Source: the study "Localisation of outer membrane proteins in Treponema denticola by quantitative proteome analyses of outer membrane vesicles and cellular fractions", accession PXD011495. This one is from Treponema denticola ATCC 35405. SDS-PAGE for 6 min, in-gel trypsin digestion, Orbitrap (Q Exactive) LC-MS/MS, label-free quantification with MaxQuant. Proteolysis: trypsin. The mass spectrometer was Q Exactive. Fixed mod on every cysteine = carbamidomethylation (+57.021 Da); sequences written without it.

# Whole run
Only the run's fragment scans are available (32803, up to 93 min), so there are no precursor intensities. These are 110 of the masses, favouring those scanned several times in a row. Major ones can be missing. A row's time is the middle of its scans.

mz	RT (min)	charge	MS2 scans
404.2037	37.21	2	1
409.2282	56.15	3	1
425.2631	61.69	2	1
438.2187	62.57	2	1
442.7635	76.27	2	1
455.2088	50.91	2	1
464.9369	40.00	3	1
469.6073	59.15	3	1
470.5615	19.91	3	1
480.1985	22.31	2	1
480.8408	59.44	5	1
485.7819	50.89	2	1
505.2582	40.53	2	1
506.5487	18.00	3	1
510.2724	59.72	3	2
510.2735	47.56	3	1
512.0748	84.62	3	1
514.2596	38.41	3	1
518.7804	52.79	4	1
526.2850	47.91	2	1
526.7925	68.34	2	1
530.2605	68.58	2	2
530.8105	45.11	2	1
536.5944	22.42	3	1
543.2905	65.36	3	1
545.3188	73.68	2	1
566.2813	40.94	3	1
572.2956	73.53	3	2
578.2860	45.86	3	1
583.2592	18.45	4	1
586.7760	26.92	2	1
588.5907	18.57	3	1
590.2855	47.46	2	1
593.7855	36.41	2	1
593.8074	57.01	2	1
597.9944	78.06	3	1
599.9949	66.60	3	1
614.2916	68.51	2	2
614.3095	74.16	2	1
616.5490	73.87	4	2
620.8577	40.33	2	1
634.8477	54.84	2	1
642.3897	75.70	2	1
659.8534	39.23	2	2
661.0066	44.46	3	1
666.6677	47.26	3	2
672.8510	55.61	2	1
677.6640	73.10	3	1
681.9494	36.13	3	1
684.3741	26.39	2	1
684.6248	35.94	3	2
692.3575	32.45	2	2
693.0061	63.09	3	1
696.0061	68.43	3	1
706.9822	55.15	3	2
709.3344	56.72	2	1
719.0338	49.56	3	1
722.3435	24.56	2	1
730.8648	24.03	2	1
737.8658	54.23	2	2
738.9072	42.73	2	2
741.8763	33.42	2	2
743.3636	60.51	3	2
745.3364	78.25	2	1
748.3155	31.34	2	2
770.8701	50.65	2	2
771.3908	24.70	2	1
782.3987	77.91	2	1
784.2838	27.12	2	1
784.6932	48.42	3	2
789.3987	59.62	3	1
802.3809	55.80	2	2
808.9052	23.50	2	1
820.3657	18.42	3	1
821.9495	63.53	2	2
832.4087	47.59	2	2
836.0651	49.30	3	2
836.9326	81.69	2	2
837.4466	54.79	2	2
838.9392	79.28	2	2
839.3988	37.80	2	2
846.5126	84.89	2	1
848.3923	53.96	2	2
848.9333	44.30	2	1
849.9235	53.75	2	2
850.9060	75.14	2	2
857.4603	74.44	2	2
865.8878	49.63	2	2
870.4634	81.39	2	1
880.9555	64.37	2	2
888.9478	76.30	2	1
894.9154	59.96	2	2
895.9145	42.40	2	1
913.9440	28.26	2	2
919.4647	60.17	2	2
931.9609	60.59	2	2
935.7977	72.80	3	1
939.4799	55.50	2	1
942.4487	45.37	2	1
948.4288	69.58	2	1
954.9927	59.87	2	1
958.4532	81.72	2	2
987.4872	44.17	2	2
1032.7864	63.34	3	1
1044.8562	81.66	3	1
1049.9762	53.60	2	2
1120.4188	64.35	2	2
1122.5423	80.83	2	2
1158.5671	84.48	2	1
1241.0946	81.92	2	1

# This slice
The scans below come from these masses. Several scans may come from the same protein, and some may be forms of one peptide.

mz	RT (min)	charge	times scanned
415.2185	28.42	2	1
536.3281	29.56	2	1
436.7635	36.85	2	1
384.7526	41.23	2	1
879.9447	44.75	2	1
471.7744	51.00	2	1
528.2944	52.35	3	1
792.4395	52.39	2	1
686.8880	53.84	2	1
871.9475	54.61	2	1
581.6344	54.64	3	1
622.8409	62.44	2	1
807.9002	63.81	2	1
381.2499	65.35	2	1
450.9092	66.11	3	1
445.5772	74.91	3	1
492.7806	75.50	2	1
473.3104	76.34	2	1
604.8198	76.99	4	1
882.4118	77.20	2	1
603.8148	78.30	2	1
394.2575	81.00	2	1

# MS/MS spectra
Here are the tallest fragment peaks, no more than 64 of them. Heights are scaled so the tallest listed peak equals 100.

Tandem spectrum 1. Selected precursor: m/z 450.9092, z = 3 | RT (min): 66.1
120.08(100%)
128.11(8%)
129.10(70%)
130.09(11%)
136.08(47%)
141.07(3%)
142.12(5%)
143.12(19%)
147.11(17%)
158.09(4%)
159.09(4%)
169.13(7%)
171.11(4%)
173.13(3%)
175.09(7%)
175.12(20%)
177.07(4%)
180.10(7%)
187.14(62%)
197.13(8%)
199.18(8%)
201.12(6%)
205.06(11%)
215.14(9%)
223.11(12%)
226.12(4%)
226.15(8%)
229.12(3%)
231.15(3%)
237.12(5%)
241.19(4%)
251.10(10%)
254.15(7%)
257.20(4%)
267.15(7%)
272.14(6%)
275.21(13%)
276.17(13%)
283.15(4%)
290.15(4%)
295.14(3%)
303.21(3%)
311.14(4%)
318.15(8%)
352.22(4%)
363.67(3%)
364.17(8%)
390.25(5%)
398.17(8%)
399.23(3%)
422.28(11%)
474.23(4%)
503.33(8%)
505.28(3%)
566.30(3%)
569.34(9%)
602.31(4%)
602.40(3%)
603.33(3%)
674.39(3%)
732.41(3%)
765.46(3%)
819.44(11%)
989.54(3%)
Fragment matches:
120.08,Imm-F
129.10,y1-H2O+
130.09,y1-NH3+
136.08,Imm-Y
143.12,int(GI-CO)
147.11,y1+
171.11,int(GI)
173.13,int(IS-CO)
177.07,int(M[Oxidation]G-CO)
187.14,a2+
197.13,b2-H2O+
201.12,int(IS)
205.06,int(M[Oxidation]G)
215.14,b2+
223.11,int(SY-CO)
251.10,int(SY)
257.20,y2-H2O+
267.15,int(FF-CO)
275.21,y2+
276.17,int(FK)
283.15,int(YF-CO)
295.14,int(FF)
311.14,int(YF)
318.15,int(LM[Oxidation]G)
398.17,int(SYF)
422.28,y3+
569.34,y4+
732.41,y5+
819.44,y6+
989.54,y8+
Possible sequences:
  TLM[Oxidation]GISYFFKK 99%
Protein: Long-chain-fatty-acid--CoA ligase, putative (TDE_0942, Q73P57)

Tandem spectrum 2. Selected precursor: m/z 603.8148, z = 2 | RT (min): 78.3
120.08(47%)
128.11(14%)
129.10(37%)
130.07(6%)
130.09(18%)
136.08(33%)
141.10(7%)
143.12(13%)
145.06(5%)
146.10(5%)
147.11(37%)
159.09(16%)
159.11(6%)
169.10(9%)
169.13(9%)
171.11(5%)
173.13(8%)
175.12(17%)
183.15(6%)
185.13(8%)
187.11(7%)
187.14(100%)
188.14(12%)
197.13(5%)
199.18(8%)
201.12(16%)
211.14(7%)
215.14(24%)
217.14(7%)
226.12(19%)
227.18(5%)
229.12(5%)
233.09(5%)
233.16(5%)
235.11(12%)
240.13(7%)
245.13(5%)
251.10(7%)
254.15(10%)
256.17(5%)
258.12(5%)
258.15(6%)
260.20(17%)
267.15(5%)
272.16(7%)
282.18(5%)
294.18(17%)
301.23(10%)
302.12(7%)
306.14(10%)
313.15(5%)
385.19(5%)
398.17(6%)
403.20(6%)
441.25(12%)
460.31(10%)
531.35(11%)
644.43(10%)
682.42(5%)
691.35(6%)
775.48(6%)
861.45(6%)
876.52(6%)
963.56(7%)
Fragment matches:
120.08,Imm-F
129.10,y1-H2O+
130.09,y1-NH3+
136.08,Imm-Y
143.12,int(GI-CO)
147.11,y1+
171.11,int(GI)
173.13,int(IS-CO)
187.14,a2+
197.13,b2-H2O+
201.12,int(IS)
215.14,b2+
217.14,int(LM-CO)
240.13,int(GIS-H2O)
245.13,int(LM)
251.10,int(SY)
258.15,int(GIS)
294.18,y2+
385.19,b4-H2O+
398.17,int(SYF)
403.20,b4+
441.25,y3+
691.35,y5+
861.45,y7+
Possible sequences:
  TLMGISYFFK 99%
Protein: Long-chain-fatty-acid--CoA ligase, putative (TDE_0942, Q73P57)

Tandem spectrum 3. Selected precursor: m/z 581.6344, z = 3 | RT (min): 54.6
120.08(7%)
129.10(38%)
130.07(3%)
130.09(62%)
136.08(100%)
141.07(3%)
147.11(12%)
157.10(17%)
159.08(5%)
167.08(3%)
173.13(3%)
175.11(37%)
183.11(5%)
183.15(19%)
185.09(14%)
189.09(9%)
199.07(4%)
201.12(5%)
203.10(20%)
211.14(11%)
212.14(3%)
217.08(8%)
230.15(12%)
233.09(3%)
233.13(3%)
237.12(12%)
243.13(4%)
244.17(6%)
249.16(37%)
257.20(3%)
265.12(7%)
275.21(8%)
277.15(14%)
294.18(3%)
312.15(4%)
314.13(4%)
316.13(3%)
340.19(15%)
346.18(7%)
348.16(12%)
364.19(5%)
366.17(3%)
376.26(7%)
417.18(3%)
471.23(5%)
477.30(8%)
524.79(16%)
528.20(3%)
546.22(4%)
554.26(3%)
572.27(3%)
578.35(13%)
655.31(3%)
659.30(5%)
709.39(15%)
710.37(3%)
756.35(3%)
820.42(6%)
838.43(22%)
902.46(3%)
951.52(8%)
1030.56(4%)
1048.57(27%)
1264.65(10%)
Fragment matches:
129.10,y1-H2O+
130.09,y1-NH3+
136.08,Imm-Y
147.11,y1+
173.13,int(LS-CO)
175.11,a2+
183.11,int(LS-H2O)
183.15,int(PL-CO)
185.09,b2-H2O+
189.09,int(SE-CO)
199.07,int(SE-H2O)
201.12,int(LS)
203.10,b2+
211.14,int(PL)
217.08,int(SE)
230.15,y4-H2O++
233.09,int(MT)
237.12,int(TY-CO)
243.13,int(LE)
249.16,int(YL-CO)
257.20,y2-H2O+
265.12,int(TY)
275.21,y2+
277.15,int(YL)
314.13,int(SEP)
340.19,int(EPL)
346.18,int(YLS-H2O)
348.16,b3-H2O+
364.19,int(YLS)
366.17,b3+
376.26,y3+
471.23,int(PLEM)
477.30,y4+
524.79,y9++
572.27,int(PLEMT)
578.35,y5+
709.39,y6+
820.42,y7-H2O+
838.43,y7+
951.52,y8+
1030.56,y9-H2O+
1048.57,y9+
1264.65,y11+
Possible sequences:
  TTYLSEPLEMTTTKK 99%
Protein: Long-chain-fatty-acid--CoA ligase, putative (TDE_0942, Q73P57)

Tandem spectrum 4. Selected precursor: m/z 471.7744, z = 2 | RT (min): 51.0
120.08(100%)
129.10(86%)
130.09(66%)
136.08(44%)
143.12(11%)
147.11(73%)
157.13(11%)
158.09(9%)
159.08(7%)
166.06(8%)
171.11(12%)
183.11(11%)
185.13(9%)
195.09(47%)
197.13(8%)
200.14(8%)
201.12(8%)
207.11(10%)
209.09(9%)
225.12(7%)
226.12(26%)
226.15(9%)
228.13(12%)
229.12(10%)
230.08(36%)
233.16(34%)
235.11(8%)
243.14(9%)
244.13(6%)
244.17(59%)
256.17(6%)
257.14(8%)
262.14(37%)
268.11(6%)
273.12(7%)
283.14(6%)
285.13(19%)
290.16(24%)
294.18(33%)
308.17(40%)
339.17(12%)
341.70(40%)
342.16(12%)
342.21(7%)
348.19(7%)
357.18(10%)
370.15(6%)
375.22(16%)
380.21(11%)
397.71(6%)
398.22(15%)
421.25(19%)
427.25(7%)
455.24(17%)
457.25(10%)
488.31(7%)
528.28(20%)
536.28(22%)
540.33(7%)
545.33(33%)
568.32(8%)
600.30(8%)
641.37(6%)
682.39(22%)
Fragment matches:
120.08,Imm-F
129.10,y1-H2O+
130.09,y1-NH3+
147.11,y1+
233.16,a2+
244.13,y2-H2O+
262.14,y2+
308.17,int(HGI)
341.70,y6++
342.16,int(FHG)
375.22,y3+
380.21,b3-H2O+
398.22,b3+
421.25,int(HGIL)
427.25,a4+
455.24,b4+
488.31,y4+
540.33,a5+
545.33,y5+
568.32,b5+
682.39,y6+
Possible sequences:
  LFHGILDK 99%
Protein: Long-chain-fatty-acid--CoA ligase, putative (TDE_0942, Q73P57)

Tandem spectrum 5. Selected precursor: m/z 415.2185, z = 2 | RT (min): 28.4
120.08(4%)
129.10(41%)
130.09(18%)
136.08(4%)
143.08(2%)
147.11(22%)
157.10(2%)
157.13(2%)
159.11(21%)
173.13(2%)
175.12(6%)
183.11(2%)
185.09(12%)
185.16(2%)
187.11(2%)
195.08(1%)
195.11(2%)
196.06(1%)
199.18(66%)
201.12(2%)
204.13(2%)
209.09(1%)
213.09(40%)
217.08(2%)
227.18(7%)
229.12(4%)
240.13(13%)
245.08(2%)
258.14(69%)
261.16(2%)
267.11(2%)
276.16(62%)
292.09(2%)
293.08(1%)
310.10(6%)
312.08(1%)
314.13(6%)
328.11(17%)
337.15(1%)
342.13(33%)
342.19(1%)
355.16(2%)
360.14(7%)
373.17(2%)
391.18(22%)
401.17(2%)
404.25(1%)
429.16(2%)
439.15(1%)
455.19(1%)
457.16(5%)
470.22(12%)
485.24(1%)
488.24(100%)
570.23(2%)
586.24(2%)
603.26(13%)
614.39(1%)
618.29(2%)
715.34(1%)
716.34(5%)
Fragment matches:
129.10,y1-H2O+
130.09,y1-NH3+
147.11,y1+
185.09,int(DP-CO)
199.18,a2+
201.12,int(LD-CO)
213.09,int(DP)
217.08,int(DE-CO)
227.18,b2+
229.12,int(LD)
245.08,int(DE)
258.14,y2-H2O+
276.16,y2+
328.11,int(DPD)
342.13,int(PDE)
373.17,y3-H2O+
391.18,y3+
457.16,int(DPDE)
470.22,y4-H2O+
488.24,y4+
603.26,y5+
716.34,y6+
Possible sequences:
  ILDPDEK 99%
Protein: Long-chain-fatty-acid--CoA ligase, putative (TDE_0942, Q73P57)

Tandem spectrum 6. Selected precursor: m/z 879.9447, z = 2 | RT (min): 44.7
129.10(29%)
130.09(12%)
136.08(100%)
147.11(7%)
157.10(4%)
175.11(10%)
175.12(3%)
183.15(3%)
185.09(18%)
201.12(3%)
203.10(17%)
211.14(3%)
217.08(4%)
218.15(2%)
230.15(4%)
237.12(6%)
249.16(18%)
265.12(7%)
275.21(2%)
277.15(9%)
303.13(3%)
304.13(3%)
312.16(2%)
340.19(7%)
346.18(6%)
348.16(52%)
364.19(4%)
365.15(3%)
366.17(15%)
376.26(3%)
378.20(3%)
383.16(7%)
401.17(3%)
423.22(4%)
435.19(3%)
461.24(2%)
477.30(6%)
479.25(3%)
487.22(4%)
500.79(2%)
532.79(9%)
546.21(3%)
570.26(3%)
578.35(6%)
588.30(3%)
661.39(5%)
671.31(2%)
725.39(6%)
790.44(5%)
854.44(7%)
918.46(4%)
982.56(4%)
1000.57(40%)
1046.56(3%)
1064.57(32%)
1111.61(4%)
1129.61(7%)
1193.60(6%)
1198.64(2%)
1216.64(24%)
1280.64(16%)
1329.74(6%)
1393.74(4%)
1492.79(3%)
Relative to scan 3, this peptide measures about 15.99 Da heavier. Recurring here: scan 3's b2+, b3+, y1+, y2+, y3+, y4+ and y5+. Shifted by that mass, divided by the ion's charge: that scan's y6+ to 725.39, y9+ to 1064.57, y9++ to 532.79, y11+ to 1280.64.
Fragment matches:
129.10,y1-H2O+
130.09,y1-NH3+
136.08,Imm-Y
147.11,y1+
175.11,a2+
183.15,int(PL-CO)
185.09,b2-H2O+
201.12,int(LS)
203.10,b2+
211.14,int(PL)
217.08,int(SE)
230.15,int(TK)
237.12,int(TY-CO)
249.16,int(YL-CO)
265.12,int(TY)
275.21,y2+
277.15,int(YL)
340.19,int(EPL)
346.18,int(YLS-H2O)
348.16,b3-H2O+
364.19,int(YLS)
366.17,b3+
376.26,y3+
378.20,int(TYL)
461.24,b4-H2O+
477.30,y4+
479.25,b4+
487.22,int(PLEM[Oxidation])
500.79,y9-CH4SO++
532.79,y9++
578.35,y5+
588.30,y10-H2O++
661.39,y6-CH4SO+
725.39,y6+
1000.57,y9-CH4SO+
1046.56,y9-H2O+
1064.57,y9+
1129.61,y10-CH4SO+
1193.60,y10+
1216.64,y11-CH4SO+
1280.64,y11+
1393.74,y12+
1492.79,y13-CH4SO+
Possible sequences:
  TTYLSEPLEM[Oxidation]TTTKK 99%
Protein: Long-chain-fatty-acid--CoA ligase, putative (TDE_0942, Q73P57)

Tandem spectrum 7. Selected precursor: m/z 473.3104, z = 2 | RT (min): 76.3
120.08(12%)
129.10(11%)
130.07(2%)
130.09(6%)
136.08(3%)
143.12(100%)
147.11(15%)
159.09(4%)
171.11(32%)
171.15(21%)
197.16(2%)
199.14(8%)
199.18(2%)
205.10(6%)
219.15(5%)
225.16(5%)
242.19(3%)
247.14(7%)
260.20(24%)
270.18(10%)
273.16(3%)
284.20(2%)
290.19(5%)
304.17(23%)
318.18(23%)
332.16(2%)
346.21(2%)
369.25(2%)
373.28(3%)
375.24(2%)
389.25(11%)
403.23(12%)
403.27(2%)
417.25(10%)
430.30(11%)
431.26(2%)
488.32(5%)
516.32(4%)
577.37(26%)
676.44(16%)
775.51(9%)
Fragment matches:
120.08,Imm-F
129.10,y1-H2O+
130.09,y1-NH3+
143.12,a2+
147.11,y1+
171.11,b2+
171.15,int(VV-CO)
199.14,int(VV)
205.10,int(FG)
219.15,int(VF-CO)
242.19,a3+
247.14,int(VF)
260.20,y2+
270.18,b3+
284.20,int(GII)
304.17,int(VFG)
318.18,int(FGI)
346.21,int(VVF)
369.25,b4+
373.28,y3+
417.25,int(VFGI)
430.30,y4+
431.26,int(FGII)
488.32,a5+
516.32,b5+
577.37,y5+
676.44,y6+
775.51,y7+
Possible sequences:
  GIVVFGIIK 99%
Protein: Long-chain-fatty-acid--CoA ligase, putative (TDE_0942, Q73P57)

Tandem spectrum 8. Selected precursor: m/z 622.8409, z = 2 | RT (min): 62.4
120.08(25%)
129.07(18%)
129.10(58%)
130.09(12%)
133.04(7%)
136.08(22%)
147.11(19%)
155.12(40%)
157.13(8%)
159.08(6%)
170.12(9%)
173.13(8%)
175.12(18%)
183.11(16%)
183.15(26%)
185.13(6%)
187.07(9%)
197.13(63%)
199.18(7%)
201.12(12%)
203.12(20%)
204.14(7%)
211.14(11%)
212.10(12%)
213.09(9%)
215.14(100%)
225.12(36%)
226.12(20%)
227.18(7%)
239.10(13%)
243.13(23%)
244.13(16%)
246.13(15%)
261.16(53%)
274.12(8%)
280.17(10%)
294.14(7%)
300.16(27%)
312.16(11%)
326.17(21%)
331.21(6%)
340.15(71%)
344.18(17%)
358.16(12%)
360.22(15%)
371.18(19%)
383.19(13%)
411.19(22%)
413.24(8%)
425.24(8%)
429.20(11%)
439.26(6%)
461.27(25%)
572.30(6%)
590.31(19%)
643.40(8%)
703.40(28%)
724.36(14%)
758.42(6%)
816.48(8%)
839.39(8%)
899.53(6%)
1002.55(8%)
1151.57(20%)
Fragment matches:
129.10,y1-H2O+
130.09,y1-NH3+
147.11,y1+
157.13,int(AI-CO)
159.08,int(DA-CO)
173.13,int(TV-CO)
183.11,int(TV-H2O)
185.13,int(AI)
187.07,int(DA)
199.18,int(II-CO)
201.12,int(TV)
215.14,a2+
225.12,b2-H2O+
227.18,int(II)
243.13,b2+
244.13,y2-NH3+
261.16,y2+
300.16,int(IDA)
326.17,int(IET-H2O)
340.15,b3-H2O+
344.18,int(IET)
358.16,b3+
360.22,y3+
411.19,b4-H2O+
413.24,int(IDAI)
429.20,b4+
461.27,y4+
572.30,y5-H2O+
590.31,y5+
703.40,y6+
816.48,y7+
1002.55,y9+
Possible sequences:
  EIDAIIETVNK 99%
Protein: Long-chain-fatty-acid--CoA ligase, putative (TDE_0942, Q73P57)
Another precursor seems to contribute: VMPICLPSKDYTEVGR [z=3] - y1+ 175.12, y3+ 331.21, y6+ 724.36, y7+ 839.39, y10+ 1151.57

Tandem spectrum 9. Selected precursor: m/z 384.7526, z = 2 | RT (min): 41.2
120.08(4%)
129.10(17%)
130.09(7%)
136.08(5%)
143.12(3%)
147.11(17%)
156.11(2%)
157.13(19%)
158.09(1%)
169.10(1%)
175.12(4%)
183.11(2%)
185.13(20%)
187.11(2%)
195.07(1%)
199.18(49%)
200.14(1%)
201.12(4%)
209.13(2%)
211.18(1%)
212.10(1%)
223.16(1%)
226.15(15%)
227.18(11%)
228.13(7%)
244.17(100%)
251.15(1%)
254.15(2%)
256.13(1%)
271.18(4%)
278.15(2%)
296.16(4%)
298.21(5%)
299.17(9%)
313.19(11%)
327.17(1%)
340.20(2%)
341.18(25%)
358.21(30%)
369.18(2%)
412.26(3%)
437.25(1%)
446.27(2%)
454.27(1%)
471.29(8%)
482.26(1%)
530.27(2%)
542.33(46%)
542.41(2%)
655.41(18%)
Fragment matches:
129.10,y1-H2O+
130.09,y1-NH3+
147.11,y1+
157.13,int(LA-CO)
185.13,int(LA)
199.18,a2+
200.14,int(IN-CO)
212.10,int(NP)
226.15,y2-H2O+
227.18,b2+
228.13,int(IN)
244.17,y2+
298.21,b3+
299.17,int(AIN)
340.20,y3-H2O+
341.18,y3-NH3+
358.21,y3+
412.26,int(LAIN)
454.27,y4-NH3+
471.29,y4+
542.33,y5+
655.41,y6+
Possible sequences:
  ILAINPK 50%
  IIALNPK 50%
Protein: Long-chain-fatty-acid--CoA ligase, putative (TDE_0942, Q73P57)

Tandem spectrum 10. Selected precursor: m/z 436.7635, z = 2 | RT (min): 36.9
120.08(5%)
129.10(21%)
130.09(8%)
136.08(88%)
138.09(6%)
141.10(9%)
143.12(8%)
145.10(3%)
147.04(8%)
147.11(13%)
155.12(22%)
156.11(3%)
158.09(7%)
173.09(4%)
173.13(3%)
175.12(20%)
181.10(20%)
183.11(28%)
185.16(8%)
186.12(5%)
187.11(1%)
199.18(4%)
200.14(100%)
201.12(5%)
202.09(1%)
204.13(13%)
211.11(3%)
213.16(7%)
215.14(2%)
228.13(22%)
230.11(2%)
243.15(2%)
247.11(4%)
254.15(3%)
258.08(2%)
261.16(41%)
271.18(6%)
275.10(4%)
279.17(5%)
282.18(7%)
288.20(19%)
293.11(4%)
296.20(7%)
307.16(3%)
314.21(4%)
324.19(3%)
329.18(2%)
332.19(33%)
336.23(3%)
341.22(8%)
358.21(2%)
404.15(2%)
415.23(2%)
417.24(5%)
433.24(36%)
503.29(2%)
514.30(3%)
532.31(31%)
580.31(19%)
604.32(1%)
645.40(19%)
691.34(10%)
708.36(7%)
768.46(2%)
Fragment matches:
129.10,y1-H2O+
130.09,y1-NH3+
145.10,int(TA-CO)
147.11,y1+
173.09,int(TA)
173.13,int(VT-CO)
183.11,int(VT-H2O)
185.16,int(IV-CO)
186.12,y2-H2O+
187.11,y2-NH3+
200.14,a2+
201.12,int(VT)
204.13,y2+
211.11,b2-NH3+
213.16,int(IV)
228.13,b2+
230.11,int(TAG)
243.15,y3-H2O+
261.16,y3+
296.20,int(IVT-H2O)
314.21,int(IVT)
324.19,b3-NH3+
329.18,int(VTAG)
332.19,y4+
341.22,b3+
415.23,y5-H2O+
433.24,y5+
514.30,y6-H2O+
532.31,y6+
645.40,y7+
Possible sequences:
  NLIVTAGGK 99%
Protein: Long-chain-fatty-acid--CoA ligase, putative (TDE_0942, Q73P57)

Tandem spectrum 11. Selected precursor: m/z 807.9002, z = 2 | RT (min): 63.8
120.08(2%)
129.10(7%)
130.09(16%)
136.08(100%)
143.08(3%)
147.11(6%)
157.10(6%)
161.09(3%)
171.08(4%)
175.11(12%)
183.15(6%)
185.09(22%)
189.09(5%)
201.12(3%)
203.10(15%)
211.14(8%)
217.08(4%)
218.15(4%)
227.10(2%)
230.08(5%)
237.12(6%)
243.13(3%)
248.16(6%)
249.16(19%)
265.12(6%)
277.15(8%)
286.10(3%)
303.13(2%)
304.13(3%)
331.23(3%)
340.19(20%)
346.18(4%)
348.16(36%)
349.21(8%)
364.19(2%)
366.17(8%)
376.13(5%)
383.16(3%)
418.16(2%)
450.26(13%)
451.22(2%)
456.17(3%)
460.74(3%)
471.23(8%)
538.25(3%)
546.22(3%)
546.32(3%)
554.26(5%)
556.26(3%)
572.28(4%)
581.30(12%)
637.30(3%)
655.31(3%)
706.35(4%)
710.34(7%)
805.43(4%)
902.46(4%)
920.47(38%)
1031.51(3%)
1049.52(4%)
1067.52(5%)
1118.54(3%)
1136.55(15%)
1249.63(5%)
Against scan 3, this peptide measures about 128.10 Da lighter. Shared peaks include that scan's b2+, b3+ and y1+. Moved by the same mass: scan 3's y3+ to 248.16 (y2+ here), y4+ to 349.21 (y3+ here), y5+ to 450.26 (y4+ here), y6+ to 581.30 (y5+ here), y7+ to 710.34 (y6+ here).
Fragment matches:
129.10,y1-H2O+
130.09,y1-NH3+
136.08,Imm-Y
147.11,y1+
175.11,a2+
183.15,int(PL-CO)
185.09,b2-H2O+
189.09,int(SE-CO)
201.12,int(LS)
203.10,b2+
211.14,int(PL)
217.08,int(SE)
227.10,int(EP)
237.12,int(TY-CO)
243.13,int(LE)
248.16,y2+
249.16,int(YL-CO)
265.12,int(TY)
277.15,int(YL)
340.19,int(EPL)
346.18,int(YLS-H2O)
348.16,b3-H2O+
349.21,y3+
364.19,int(YLS)
366.17,b3+
450.26,y4+
460.74,y8++
471.23,int(PLEM)
581.30,y5+
710.34,y6+
902.46,y8-H2O+
920.47,y8+
1031.51,y9-H2O+
1049.52,y9+
1118.54,y10-H2O+
1136.55,y10+
1249.63,y11+
Possible sequences:
  TTYLSEPLEMTTTK 99%
Protein: Long-chain-fatty-acid--CoA ligase, putative (TDE_0942, Q73P57)

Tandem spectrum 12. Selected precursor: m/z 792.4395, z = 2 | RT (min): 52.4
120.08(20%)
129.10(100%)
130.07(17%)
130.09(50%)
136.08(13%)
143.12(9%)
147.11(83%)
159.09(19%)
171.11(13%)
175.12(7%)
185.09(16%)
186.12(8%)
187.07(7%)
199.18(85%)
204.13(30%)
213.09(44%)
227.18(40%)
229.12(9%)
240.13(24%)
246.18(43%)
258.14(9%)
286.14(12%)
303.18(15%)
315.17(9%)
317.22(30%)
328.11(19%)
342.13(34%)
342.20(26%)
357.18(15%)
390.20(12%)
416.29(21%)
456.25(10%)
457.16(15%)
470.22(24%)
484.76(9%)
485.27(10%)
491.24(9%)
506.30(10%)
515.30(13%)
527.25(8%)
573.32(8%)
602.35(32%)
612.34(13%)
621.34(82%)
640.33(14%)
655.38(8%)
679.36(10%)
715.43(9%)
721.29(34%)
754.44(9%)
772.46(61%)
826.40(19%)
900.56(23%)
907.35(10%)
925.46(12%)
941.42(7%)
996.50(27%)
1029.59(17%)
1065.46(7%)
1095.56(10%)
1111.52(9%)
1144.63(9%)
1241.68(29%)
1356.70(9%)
Fragment matches:
129.10,y1-H2O+
130.09,y1-NH3+
143.12,int(GI-CO)
147.11,y1+
171.11,int(GI)
185.09,int(DP-CO)
186.12,int(KG)
187.07,int(GE)
199.18,a2+
213.09,int(DP)
227.18,b2+
229.12,int(LD)
240.13,int(EK-H2O)
246.18,y2+
258.14,int(EK)
286.14,int(GEV)
315.17,int(EKG)
317.22,y3+
328.11,int(DPD)
342.13,int(PDE)
342.20,b3+
357.18,int(GIGE)
416.29,y4+
457.16,int(DPDE)
470.22,int(PDEK)
506.30,y10-H2O++
515.30,y10++
602.35,y6+
612.34,y12-H2O++
621.34,y12++
640.33,int(PDEKGI)
715.43,y7+
754.44,y8-H2O+
772.46,y8+
900.56,y9+
1029.59,y10+
1241.68,y12+
1356.70,y13+
Possible sequences:
  ILDPDEKGIGEVAVK picked at isotope +1 99%
Protein: Long-chain-fatty-acid--CoA ligase, putative (TDE_0942, Q73P57)

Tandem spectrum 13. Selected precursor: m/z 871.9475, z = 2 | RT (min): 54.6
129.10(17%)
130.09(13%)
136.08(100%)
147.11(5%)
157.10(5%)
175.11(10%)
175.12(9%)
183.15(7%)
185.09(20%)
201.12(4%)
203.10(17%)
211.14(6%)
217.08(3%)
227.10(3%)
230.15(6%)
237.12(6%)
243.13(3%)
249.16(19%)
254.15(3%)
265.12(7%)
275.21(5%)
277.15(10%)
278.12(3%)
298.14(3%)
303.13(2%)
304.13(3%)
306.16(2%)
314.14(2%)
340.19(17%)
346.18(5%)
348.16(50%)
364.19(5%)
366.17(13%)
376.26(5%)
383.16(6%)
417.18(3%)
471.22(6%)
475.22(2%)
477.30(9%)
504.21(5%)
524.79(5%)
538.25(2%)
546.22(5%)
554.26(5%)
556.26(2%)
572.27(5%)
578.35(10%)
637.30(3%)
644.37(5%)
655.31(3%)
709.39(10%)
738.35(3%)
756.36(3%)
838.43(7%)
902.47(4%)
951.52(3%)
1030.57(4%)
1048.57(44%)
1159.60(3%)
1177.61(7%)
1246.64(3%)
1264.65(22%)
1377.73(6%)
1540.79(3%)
Same neutral mass as scan 3, in a different charge state and at about the same time. Recurring here: scan 3's y4+, y5+, y6+, y7+, y8+, y9+, y9++ and y11+.
Fragment matches:
129.10,y1-H2O+
130.09,y1-NH3+
136.08,Imm-Y
147.11,y1+
175.11,a2+
183.15,int(PL-CO)
185.09,b2-H2O+
201.12,int(LS)
203.10,b2+
211.14,int(PL)
217.08,int(SE)
227.10,int(EP)
230.15,int(TK)
237.12,int(TY-CO)
243.13,int(LE)
249.16,int(YL-CO)
265.12,int(TY)
275.21,y2+
277.15,int(YL)
314.14,int(SEP)
340.19,int(EPL)
346.18,int(YLS-H2O)
348.16,b3-H2O+
364.19,int(YLS)
366.17,b3+
376.26,y3+
471.22,int(PLEM)
475.22,int(LEMT)
477.30,y4+
524.79,y9++
572.27,int(PLEMT)
578.35,y5+
709.39,y6+
838.43,y7+
951.52,y8+
1030.57,y9-H2O+
1048.57,y9+
1159.60,y10-H2O+
1177.61,y10+
1246.64,y11-H2O+
1264.65,y11+
1377.73,y12+
1540.79,y13+
Possible sequences:
  TTYLSEPLEMTTTKK 99%
Protein: Long-chain-fatty-acid--CoA ligase, putative (TDE_0942, Q73P57)

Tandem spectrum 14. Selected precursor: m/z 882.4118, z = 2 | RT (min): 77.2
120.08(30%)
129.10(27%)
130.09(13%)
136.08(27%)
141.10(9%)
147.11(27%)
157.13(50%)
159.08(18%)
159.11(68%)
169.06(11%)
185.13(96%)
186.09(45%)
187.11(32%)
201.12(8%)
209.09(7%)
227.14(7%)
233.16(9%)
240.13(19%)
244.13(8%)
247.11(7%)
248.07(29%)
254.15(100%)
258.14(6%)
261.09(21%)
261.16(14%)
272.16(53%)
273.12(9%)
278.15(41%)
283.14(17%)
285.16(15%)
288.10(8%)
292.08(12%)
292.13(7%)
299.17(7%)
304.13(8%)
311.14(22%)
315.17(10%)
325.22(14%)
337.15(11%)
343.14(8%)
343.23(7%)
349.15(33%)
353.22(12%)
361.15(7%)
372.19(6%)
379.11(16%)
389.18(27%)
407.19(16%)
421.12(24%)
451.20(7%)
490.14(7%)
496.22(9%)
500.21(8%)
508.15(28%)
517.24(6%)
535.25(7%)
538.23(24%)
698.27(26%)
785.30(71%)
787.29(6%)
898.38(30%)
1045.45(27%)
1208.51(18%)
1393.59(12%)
Fragment matches:
120.08,Imm-F
129.10,y1-H2O+
130.09,y1-NH3+
136.08,Imm-Y
147.11,y1+
157.13,a2+
159.08,int(AS)
159.11,int(SV-CO)
185.13,b2+
186.09,int(GQ)
187.11,int(SV)
201.12,int(IS)
233.16,int(FI-CO)
240.13,int(ASV-H2O)
244.13,int(SVG)
248.07,int(SC)
254.15,b3-H2O+
258.14,int(ASV)
261.09,int(ME)
261.16,int(FI)
272.16,b3+
278.15,y2+
283.14,int(YF-CO)
285.16,int(VGQ)
292.08,int(CM)
292.13,int(QY)
311.14,int(YF)
315.17,int(ASVG)
343.14,int(ISC-H2O)
349.15,int(GQY)
353.22,b4-H2O+
361.15,int(ISC)
372.19,int(SVGQ)
379.11,int(SCM)
389.18,y3-H2O+
407.19,y3+
421.12,int(CME)
496.22,int(GQYF)
508.15,int(SCME)
538.23,y4+
698.27,y5+
785.30,y6+
898.38,y7+
1045.45,y8+
1208.51,y9+
1393.59,y11+
Possible sequences:
  IASVGQYFISCMEMK 99%
Protein: Long-chain-fatty-acid--CoA ligase, putative (TDE_0942, Q73P57)

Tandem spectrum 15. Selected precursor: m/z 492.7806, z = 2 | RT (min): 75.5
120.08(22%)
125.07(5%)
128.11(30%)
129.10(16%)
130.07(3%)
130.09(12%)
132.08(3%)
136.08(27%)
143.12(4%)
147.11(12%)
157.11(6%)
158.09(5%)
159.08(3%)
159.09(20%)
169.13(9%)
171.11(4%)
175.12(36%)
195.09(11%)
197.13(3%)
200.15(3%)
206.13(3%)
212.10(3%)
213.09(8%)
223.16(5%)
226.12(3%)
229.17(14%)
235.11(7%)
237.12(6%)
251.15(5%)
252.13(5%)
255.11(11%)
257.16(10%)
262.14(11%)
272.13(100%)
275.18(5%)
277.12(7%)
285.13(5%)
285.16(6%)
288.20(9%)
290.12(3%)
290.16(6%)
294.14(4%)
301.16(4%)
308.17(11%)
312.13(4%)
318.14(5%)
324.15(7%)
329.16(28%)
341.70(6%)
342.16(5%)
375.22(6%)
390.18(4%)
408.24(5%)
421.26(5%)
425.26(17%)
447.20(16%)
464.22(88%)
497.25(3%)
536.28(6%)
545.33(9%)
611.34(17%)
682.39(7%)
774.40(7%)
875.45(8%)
Against scan 4, the neutral mass is about 42.01 Da heavier. Recurring here: scan 4's y1+, y2+, y3+, y5+, y6+ and y6++. Shifted by that mass: scan 4's b4+ to 497.25.
Fragment matches:
120.08,Imm-F
128.11,a1+
129.10,y1-H2O+
130.09,y1-NH3+
147.11,y1+
262.14,y2+
275.18,a2+
285.16,b2-H2O+
341.70,y6++
375.22,y3+
497.25,b4+
545.33,y5+
682.39,y6+
Possible sequences:
  [Acetyl]-LFHGILDK 70%
  something else 30%
Protein: Long-chain-fatty-acid--CoA ligase, putative (TDE_0942, Q73P57), if the peptide is right

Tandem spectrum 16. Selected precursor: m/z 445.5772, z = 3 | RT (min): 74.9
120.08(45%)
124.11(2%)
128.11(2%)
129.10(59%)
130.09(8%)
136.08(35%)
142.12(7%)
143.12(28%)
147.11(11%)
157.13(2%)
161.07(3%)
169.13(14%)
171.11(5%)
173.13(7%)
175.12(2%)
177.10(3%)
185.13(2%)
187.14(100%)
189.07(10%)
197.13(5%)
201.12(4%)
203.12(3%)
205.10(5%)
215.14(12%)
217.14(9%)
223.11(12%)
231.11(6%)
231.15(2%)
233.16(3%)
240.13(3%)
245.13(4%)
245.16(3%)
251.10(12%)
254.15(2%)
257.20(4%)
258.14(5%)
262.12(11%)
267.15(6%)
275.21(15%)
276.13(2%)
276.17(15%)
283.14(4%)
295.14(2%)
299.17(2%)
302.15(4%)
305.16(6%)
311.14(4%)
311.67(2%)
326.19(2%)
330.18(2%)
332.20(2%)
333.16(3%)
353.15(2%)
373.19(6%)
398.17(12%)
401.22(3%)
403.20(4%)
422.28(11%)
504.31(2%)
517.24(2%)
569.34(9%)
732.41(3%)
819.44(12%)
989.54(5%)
Relative to scan 1, the neutral mass is about 16.00 Da lighter. Shared peaks include scan 1's b2+, y1+, y2+, y3+, y4+, y5+, y6+ and y8+.
Fragment matches:
120.08,Imm-F
129.10,y1-H2O+
130.09,y1-NH3+
136.08,Imm-Y
143.12,int(GI-CO)
147.11,y1+
161.07,int(MG-CO)
171.11,int(GI)
173.13,int(IS-CO)
187.14,a2+
189.07,int(MG)
197.13,b2-H2O+
201.12,int(IS)
215.14,b2+
223.11,int(SY-CO)
240.13,int(GIS-H2O)
251.10,int(SY)
257.20,y2-H2O+
258.14,int(GIS)
267.15,int(FF-CO)
275.21,y2+
276.17,int(FK)
283.14,int(YF-CO)
295.14,int(FF)
302.15,int(LMG)
311.14,int(YF)
398.17,int(SYF)
401.22,y6-H2O++
403.20,b4+
422.28,y3+
569.34,y4+
732.41,y5+
819.44,y6+
989.54,y8+
Possible sequences:
  TLMGISYFFKK 99%
Protein: Long-chain-fatty-acid--CoA ligase, putative (TDE_0942, Q73P57)

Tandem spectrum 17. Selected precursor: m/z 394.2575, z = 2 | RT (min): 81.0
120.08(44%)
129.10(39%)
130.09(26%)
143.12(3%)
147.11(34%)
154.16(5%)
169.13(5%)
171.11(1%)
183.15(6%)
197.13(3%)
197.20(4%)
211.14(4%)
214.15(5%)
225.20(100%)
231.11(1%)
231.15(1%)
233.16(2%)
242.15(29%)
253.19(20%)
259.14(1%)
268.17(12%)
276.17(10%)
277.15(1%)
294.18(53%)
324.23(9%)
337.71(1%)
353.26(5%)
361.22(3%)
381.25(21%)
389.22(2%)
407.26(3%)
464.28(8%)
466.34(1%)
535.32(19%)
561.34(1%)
Fragment matches:
120.08,Imm-F
129.10,y1-H2O+
130.09,y1-NH3+
143.12,int(GI-CO)
147.11,y1+
171.11,int(GI)
225.20,a2+
242.15,int(LAG)
253.19,b2+
268.17,y5++
276.17,y2-H2O+
277.15,y2-NH3+
294.18,y2+
324.23,b3+
353.26,a4+
381.25,b4+
389.22,int(AGIF)
407.26,y3+
464.28,y4+
535.32,y5+
Possible sequences:
  [Delta:H(2)C(2)]-LLAGIFK 90%
Protein: Long-chain-fatty-acid--CoA ligase, putative (TDE_0942, Q73P57)

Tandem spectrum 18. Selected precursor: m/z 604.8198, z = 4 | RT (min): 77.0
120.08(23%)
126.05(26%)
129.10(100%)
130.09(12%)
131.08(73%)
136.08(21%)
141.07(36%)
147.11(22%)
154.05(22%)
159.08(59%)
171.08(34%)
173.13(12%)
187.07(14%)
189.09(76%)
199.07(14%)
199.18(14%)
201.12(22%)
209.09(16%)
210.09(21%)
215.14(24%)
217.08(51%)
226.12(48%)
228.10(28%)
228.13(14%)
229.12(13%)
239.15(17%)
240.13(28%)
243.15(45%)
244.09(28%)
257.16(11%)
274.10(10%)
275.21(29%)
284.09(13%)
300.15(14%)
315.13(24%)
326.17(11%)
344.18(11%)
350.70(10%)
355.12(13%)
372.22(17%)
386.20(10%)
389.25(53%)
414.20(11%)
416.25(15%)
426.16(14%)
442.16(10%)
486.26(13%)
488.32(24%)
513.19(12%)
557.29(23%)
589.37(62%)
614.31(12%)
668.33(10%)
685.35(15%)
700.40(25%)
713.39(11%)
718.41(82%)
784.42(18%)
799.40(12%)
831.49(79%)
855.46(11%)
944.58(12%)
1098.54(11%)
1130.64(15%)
Fragment matches:
129.10,y1-H2O+
130.09,y1-NH3+
131.08,a2+
141.07,b2-H2O+
147.11,y1+
159.08,b2+
171.08,int(TS-H2O)
173.13,int(TV-CO)
187.07,int(EG)
189.09,int(TS)
199.07,int(SE-H2O)
201.12,int(TV)
217.08,int(SE)
228.10,b3-H2O+
228.13,int(VQ)
229.12,int(ID)
243.15,int(NK)
244.09,int(GDA)
257.16,int(QK)
274.10,int(SEG)
275.21,y2+
300.15,int(IDA)
315.13,int(GDAA)
326.17,int(IET-H2O)
344.18,int(IET)
350.70,y6-H2O++
372.22,y3-NH3+
386.20,int(QKE)
389.25,y3+
416.25,y7++
486.26,int(KEID)
488.32,y4+
589.37,y5+
700.40,y6-H2O+
718.41,y6+
831.49,y7+
944.58,y8+
1130.64,y10+
Possible sequences:
  GTSEGDAAVQKEIDAIIETVNKK 90%
Protein: Long-chain-fatty-acid--CoA ligase, putative (TDE_0942, Q73P57)

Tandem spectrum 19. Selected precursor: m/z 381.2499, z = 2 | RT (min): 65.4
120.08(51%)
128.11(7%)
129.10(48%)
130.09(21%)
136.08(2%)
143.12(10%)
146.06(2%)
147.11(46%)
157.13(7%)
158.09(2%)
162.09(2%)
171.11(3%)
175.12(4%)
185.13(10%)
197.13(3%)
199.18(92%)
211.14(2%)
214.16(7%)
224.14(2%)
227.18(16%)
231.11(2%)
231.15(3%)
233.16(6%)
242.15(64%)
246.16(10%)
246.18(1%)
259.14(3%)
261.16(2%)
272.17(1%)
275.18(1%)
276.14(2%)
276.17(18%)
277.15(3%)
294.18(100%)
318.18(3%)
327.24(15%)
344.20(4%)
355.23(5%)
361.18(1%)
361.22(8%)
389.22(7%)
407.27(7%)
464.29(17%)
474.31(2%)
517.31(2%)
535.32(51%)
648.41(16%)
Against scan 17, the neutral mass is about 26.02 Da lighter. The peaks in common include that scan's y1+, y2+, y3+, y4+ and y5+. Shifted by that mass: scan 17's b2+ to 227.18, b4+ to 355.23.
Fragment matches:
120.08,Imm-F
129.10,y1-H2O+
130.09,y1-NH3+
143.12,int(GI-CO)
147.11,y1+
157.13,int(LA-CO)
171.11,int(GI)
185.13,int(LA)
199.18,a2+
227.18,b2+
233.16,int(IF-CO)
242.15,int(LAG)
261.16,int(IF)
276.17,y2-H2O+
277.15,y2-NH3+
294.18,y2+
318.18,int(GIF)
327.24,a4+
355.23,b4+
389.22,int(AGIF)
407.27,y3+
464.29,y4+
535.32,y5+
648.41,y6+
Possible sequences:
  LLAGIFK 99%
Protein: Long-chain-fatty-acid--CoA ligase, putative (TDE_0942, Q73P57)

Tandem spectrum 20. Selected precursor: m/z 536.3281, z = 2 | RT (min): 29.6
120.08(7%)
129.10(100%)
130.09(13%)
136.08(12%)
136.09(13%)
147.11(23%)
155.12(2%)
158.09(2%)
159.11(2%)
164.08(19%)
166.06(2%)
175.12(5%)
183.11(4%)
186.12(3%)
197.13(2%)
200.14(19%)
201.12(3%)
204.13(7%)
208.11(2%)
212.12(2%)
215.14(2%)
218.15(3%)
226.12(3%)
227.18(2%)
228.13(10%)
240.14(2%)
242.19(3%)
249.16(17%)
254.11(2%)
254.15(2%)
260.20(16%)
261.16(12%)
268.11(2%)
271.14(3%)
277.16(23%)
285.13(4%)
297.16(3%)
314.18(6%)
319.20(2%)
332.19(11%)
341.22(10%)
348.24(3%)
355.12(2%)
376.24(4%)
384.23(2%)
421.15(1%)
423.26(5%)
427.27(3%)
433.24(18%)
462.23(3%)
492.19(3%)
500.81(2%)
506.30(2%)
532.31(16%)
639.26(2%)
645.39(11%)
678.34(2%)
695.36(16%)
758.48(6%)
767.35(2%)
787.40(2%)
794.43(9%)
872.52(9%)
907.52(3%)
Relative to scan 10, this peptide measures about 199.13 Da heavier. Recurring here: scan 10's y1+, y2+, y3+, y4+, y5+, y6+ and y7+. Shifted by that mass: that scan's b2+ to 427.27 (b4+ here).
Fragment matches:
129.10,y1-H2O+
130.09,y1-NH3+
147.11,y1+
183.11,b2-NH3+
186.12,y2-H2O+
200.14,b2+
204.13,y2+
261.16,y3+
297.16,b3-NH3+
314.18,b3+
332.19,y4+
341.22,int(NLI)
427.27,b4+
433.24,y5+
500.81,y10++
532.31,y6+
645.39,y7+
758.48,y8+
872.52,y9+
Possible sequences:
  AKNLIVTAGGK 99%
Protein: Long-chain-fatty-acid--CoA ligase, putative (TDE_0942, Q73P57)

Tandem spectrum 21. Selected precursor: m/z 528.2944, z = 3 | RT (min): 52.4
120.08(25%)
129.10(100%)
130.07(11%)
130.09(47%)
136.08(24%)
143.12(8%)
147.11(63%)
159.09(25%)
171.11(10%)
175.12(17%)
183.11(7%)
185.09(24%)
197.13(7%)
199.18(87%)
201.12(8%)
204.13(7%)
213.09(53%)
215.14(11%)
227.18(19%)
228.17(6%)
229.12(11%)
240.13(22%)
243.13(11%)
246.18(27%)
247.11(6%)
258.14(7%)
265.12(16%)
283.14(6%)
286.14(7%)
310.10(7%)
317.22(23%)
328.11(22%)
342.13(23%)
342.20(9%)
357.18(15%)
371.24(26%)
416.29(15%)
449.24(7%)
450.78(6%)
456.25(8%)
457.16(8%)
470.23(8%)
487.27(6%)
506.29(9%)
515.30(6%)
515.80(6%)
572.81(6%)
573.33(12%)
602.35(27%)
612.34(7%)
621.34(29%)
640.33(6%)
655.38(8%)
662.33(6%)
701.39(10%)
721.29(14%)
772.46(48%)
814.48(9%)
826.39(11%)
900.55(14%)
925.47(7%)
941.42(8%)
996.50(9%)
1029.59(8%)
Compared with scan 5, the neutral mass is about 753.44 Da heavier. Recurring here: scan 5's b2+ and y1+. Shifted by that mass: scan 5's y2+ to 1029.59 (y10+ here).
Fragment matches:
129.10,y1-H2O+
130.09,y1-NH3+
143.12,int(GI-CO)
147.11,y1+
171.11,int(GI)
185.09,int(DP-CO)
199.18,a2+
201.12,int(LD-CO)
213.09,int(DP)
227.18,b2+
228.17,y2-H2O+
229.12,int(LD)
240.13,int(EK-H2O)
246.18,y2+
258.14,int(EK)
286.14,int(GEV)
317.22,y3+
328.11,int(DPD)
342.13,int(PDE)
342.20,b3+
357.18,int(GIGE)
416.29,y4+
450.78,y9++
457.16,int(DPDE)
470.23,int(PDEK)
506.29,y10-H2O++
515.30,y10++
515.80,y10++ isotope
572.81,y11++
602.35,y6+
612.34,y12-H2O++
621.34,y12++
640.33,int(PDEKGI)
772.46,y8+
900.55,y9+
1029.59,y10+
Possible sequences:
  ILDPDEKGIGEVAVK 99%
Protein: Long-chain-fatty-acid--CoA ligase, putative (TDE_0942, Q73P57)

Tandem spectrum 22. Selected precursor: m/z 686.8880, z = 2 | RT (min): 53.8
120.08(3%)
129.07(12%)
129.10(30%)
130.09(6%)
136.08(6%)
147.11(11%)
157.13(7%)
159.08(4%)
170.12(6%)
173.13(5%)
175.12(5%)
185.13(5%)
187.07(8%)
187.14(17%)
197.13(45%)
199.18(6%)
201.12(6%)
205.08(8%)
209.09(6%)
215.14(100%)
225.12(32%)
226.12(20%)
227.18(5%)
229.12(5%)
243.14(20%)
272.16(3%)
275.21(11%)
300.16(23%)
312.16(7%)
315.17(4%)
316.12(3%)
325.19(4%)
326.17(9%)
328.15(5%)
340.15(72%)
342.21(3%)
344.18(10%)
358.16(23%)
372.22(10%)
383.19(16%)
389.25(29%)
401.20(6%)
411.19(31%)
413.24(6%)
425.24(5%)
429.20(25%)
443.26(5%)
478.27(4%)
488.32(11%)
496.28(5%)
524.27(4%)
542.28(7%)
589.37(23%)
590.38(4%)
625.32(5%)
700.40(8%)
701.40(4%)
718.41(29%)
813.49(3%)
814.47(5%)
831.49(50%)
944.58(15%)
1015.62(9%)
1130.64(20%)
Against scan 8, this peptide measures about 128.09 Da heavier. The peaks in common include scan 8's b3+, b4+ and y1+. Shifted by that mass: that scan's y2+ to 389.25 (y3+ here), y3+ to 488.32 (y4+ here), y4+ to 589.37 (y5+ here), y5+ to 718.41 (y6+ here), y6+ to 831.49 (y7+ here).
Fragment matches:
129.10,y1-H2O+
130.09,y1-NH3+
147.11,y1+
157.13,int(AI-CO)
159.08,int(DA-CO)
173.13,int(TV-CO)
185.13,int(AI)
187.07,int(DA)
199.18,int(II-CO)
201.12,int(TV)
215.14,a2+
225.12,b2-H2O+
227.18,int(II)
229.12,int(ID)
243.14,int(NK)
275.21,y2+
300.16,int(IDA)
315.17,int(TVN)
326.17,int(IET-H2O)
340.15,b3-H2O+
342.21,int(VNK)
344.18,int(IET)
358.16,b3+
372.22,y3-NH3+
389.25,y3+
401.20,a4+
411.19,b4-H2O+
413.24,int(IDAI)
429.20,b4+
488.32,y4+
524.27,b5-H2O+
542.28,b5+
589.37,y5+
700.40,y6-H2O+
718.41,y6+
813.49,y7-H2O+
814.47,y7-NH3+
831.49,y7+
944.58,y8+
1015.62,y9+
1130.64,y10+
Possible sequences:
  EIDAIIETVNKK 99%
Protein: Long-chain-fatty-acid--CoA ligase, putative (TDE_0942, Q73P57)

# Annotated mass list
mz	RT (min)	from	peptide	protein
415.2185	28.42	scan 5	ILDPDEK	Long-chain-fatty-acid--CoA ligase, putative (Q73P57)
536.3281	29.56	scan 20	AKNLIVTAGGK	Long-chain-fatty-acid--CoA ligase, putative (Q73P57)
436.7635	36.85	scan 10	NLIVTAGGK	Long-chain-fatty-acid--CoA ligase, putative (Q73P57)
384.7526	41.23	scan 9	ILAINPK (I or L uncertain)	Long-chain-fatty-acid--CoA ligase, putative (Q73P57)
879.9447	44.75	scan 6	TTYLSEPLEM[Oxidation]TTTKK	Long-chain-fatty-acid--CoA ligase, putative (Q73P57)
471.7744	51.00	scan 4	LFHGILDK	Long-chain-fatty-acid--CoA ligase, putative (Q73P57)
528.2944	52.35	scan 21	ILDPDEKGIGEVAVK	Long-chain-fatty-acid--CoA ligase, putative (Q73P57)
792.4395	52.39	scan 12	ILDPDEKGIGEVAVK picked at isotope +1	Long-chain-fatty-acid--CoA ligase, putative (Q73P57)
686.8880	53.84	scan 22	EIDAIIETVNKK	Long-chain-fatty-acid--CoA ligase, putative (Q73P57)
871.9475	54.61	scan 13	TTYLSEPLEMTTTKK	Long-chain-fatty-acid--CoA ligase, putative (Q73P57)
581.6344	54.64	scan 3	TTYLSEPLEMTTTKK	Long-chain-fatty-acid--CoA ligase, putative (Q73P57)
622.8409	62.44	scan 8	EIDAIIETVNK	Long-chain-fatty-acid--CoA ligase, putative (Q73P57)
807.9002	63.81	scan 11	TTYLSEPLEMTTTK	Long-chain-fatty-acid--CoA ligase, putative (Q73P57)
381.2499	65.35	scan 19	LLAGIFK	Long-chain-fatty-acid--CoA ligase, putative (Q73P57)
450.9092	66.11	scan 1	TLM[Oxidation]GISYFFKK	Long-chain-fatty-acid--CoA ligase, putative (Q73P57)
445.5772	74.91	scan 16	TLMGISYFFKK	Long-chain-fatty-acid--CoA ligase, putative (Q73P57)
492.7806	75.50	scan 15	[Acetyl]-LFHGILDK (uncertain)	Long-chain-fatty-acid--CoA ligase, putative (Q73P57), if the peptide is right
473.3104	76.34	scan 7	GIVVFGIIK	Long-chain-fatty-acid--CoA ligase, putative (Q73P57)
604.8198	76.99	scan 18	GTSEGDAAVQKEIDAIIETVNKK	Long-chain-fatty-acid--CoA ligase, putative (Q73P57)
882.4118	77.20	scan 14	IASVGQYFISCMEMK	Long-chain-fatty-acid--CoA ligase, putative (Q73P57)
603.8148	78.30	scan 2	TLMGISYFFK	Long-chain-fatty-acid--CoA ligase, putative (Q73P57)
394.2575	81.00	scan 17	[Delta:H(2)C(2)]-LLAGIFK	Long-chain-fatty-acid--CoA ligase, putative (Q73P57)

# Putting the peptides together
- Scans 1, 2, 3, 4, 5, 6, 7, 8, 9, 10, 11, 12, 13, 14, 16, 17, 18, 19, 20, 21 and 22: 16 peptides of Long-chain-fatty-acid--CoA ligase, putative (TDE_0942, Q73P57). These scans cover residues 284-290, 296-315, 325-332, 375-381, 386-415, 460-470, 523-545 and 555-569 of its 575 residues. Scan 15 may belong here too.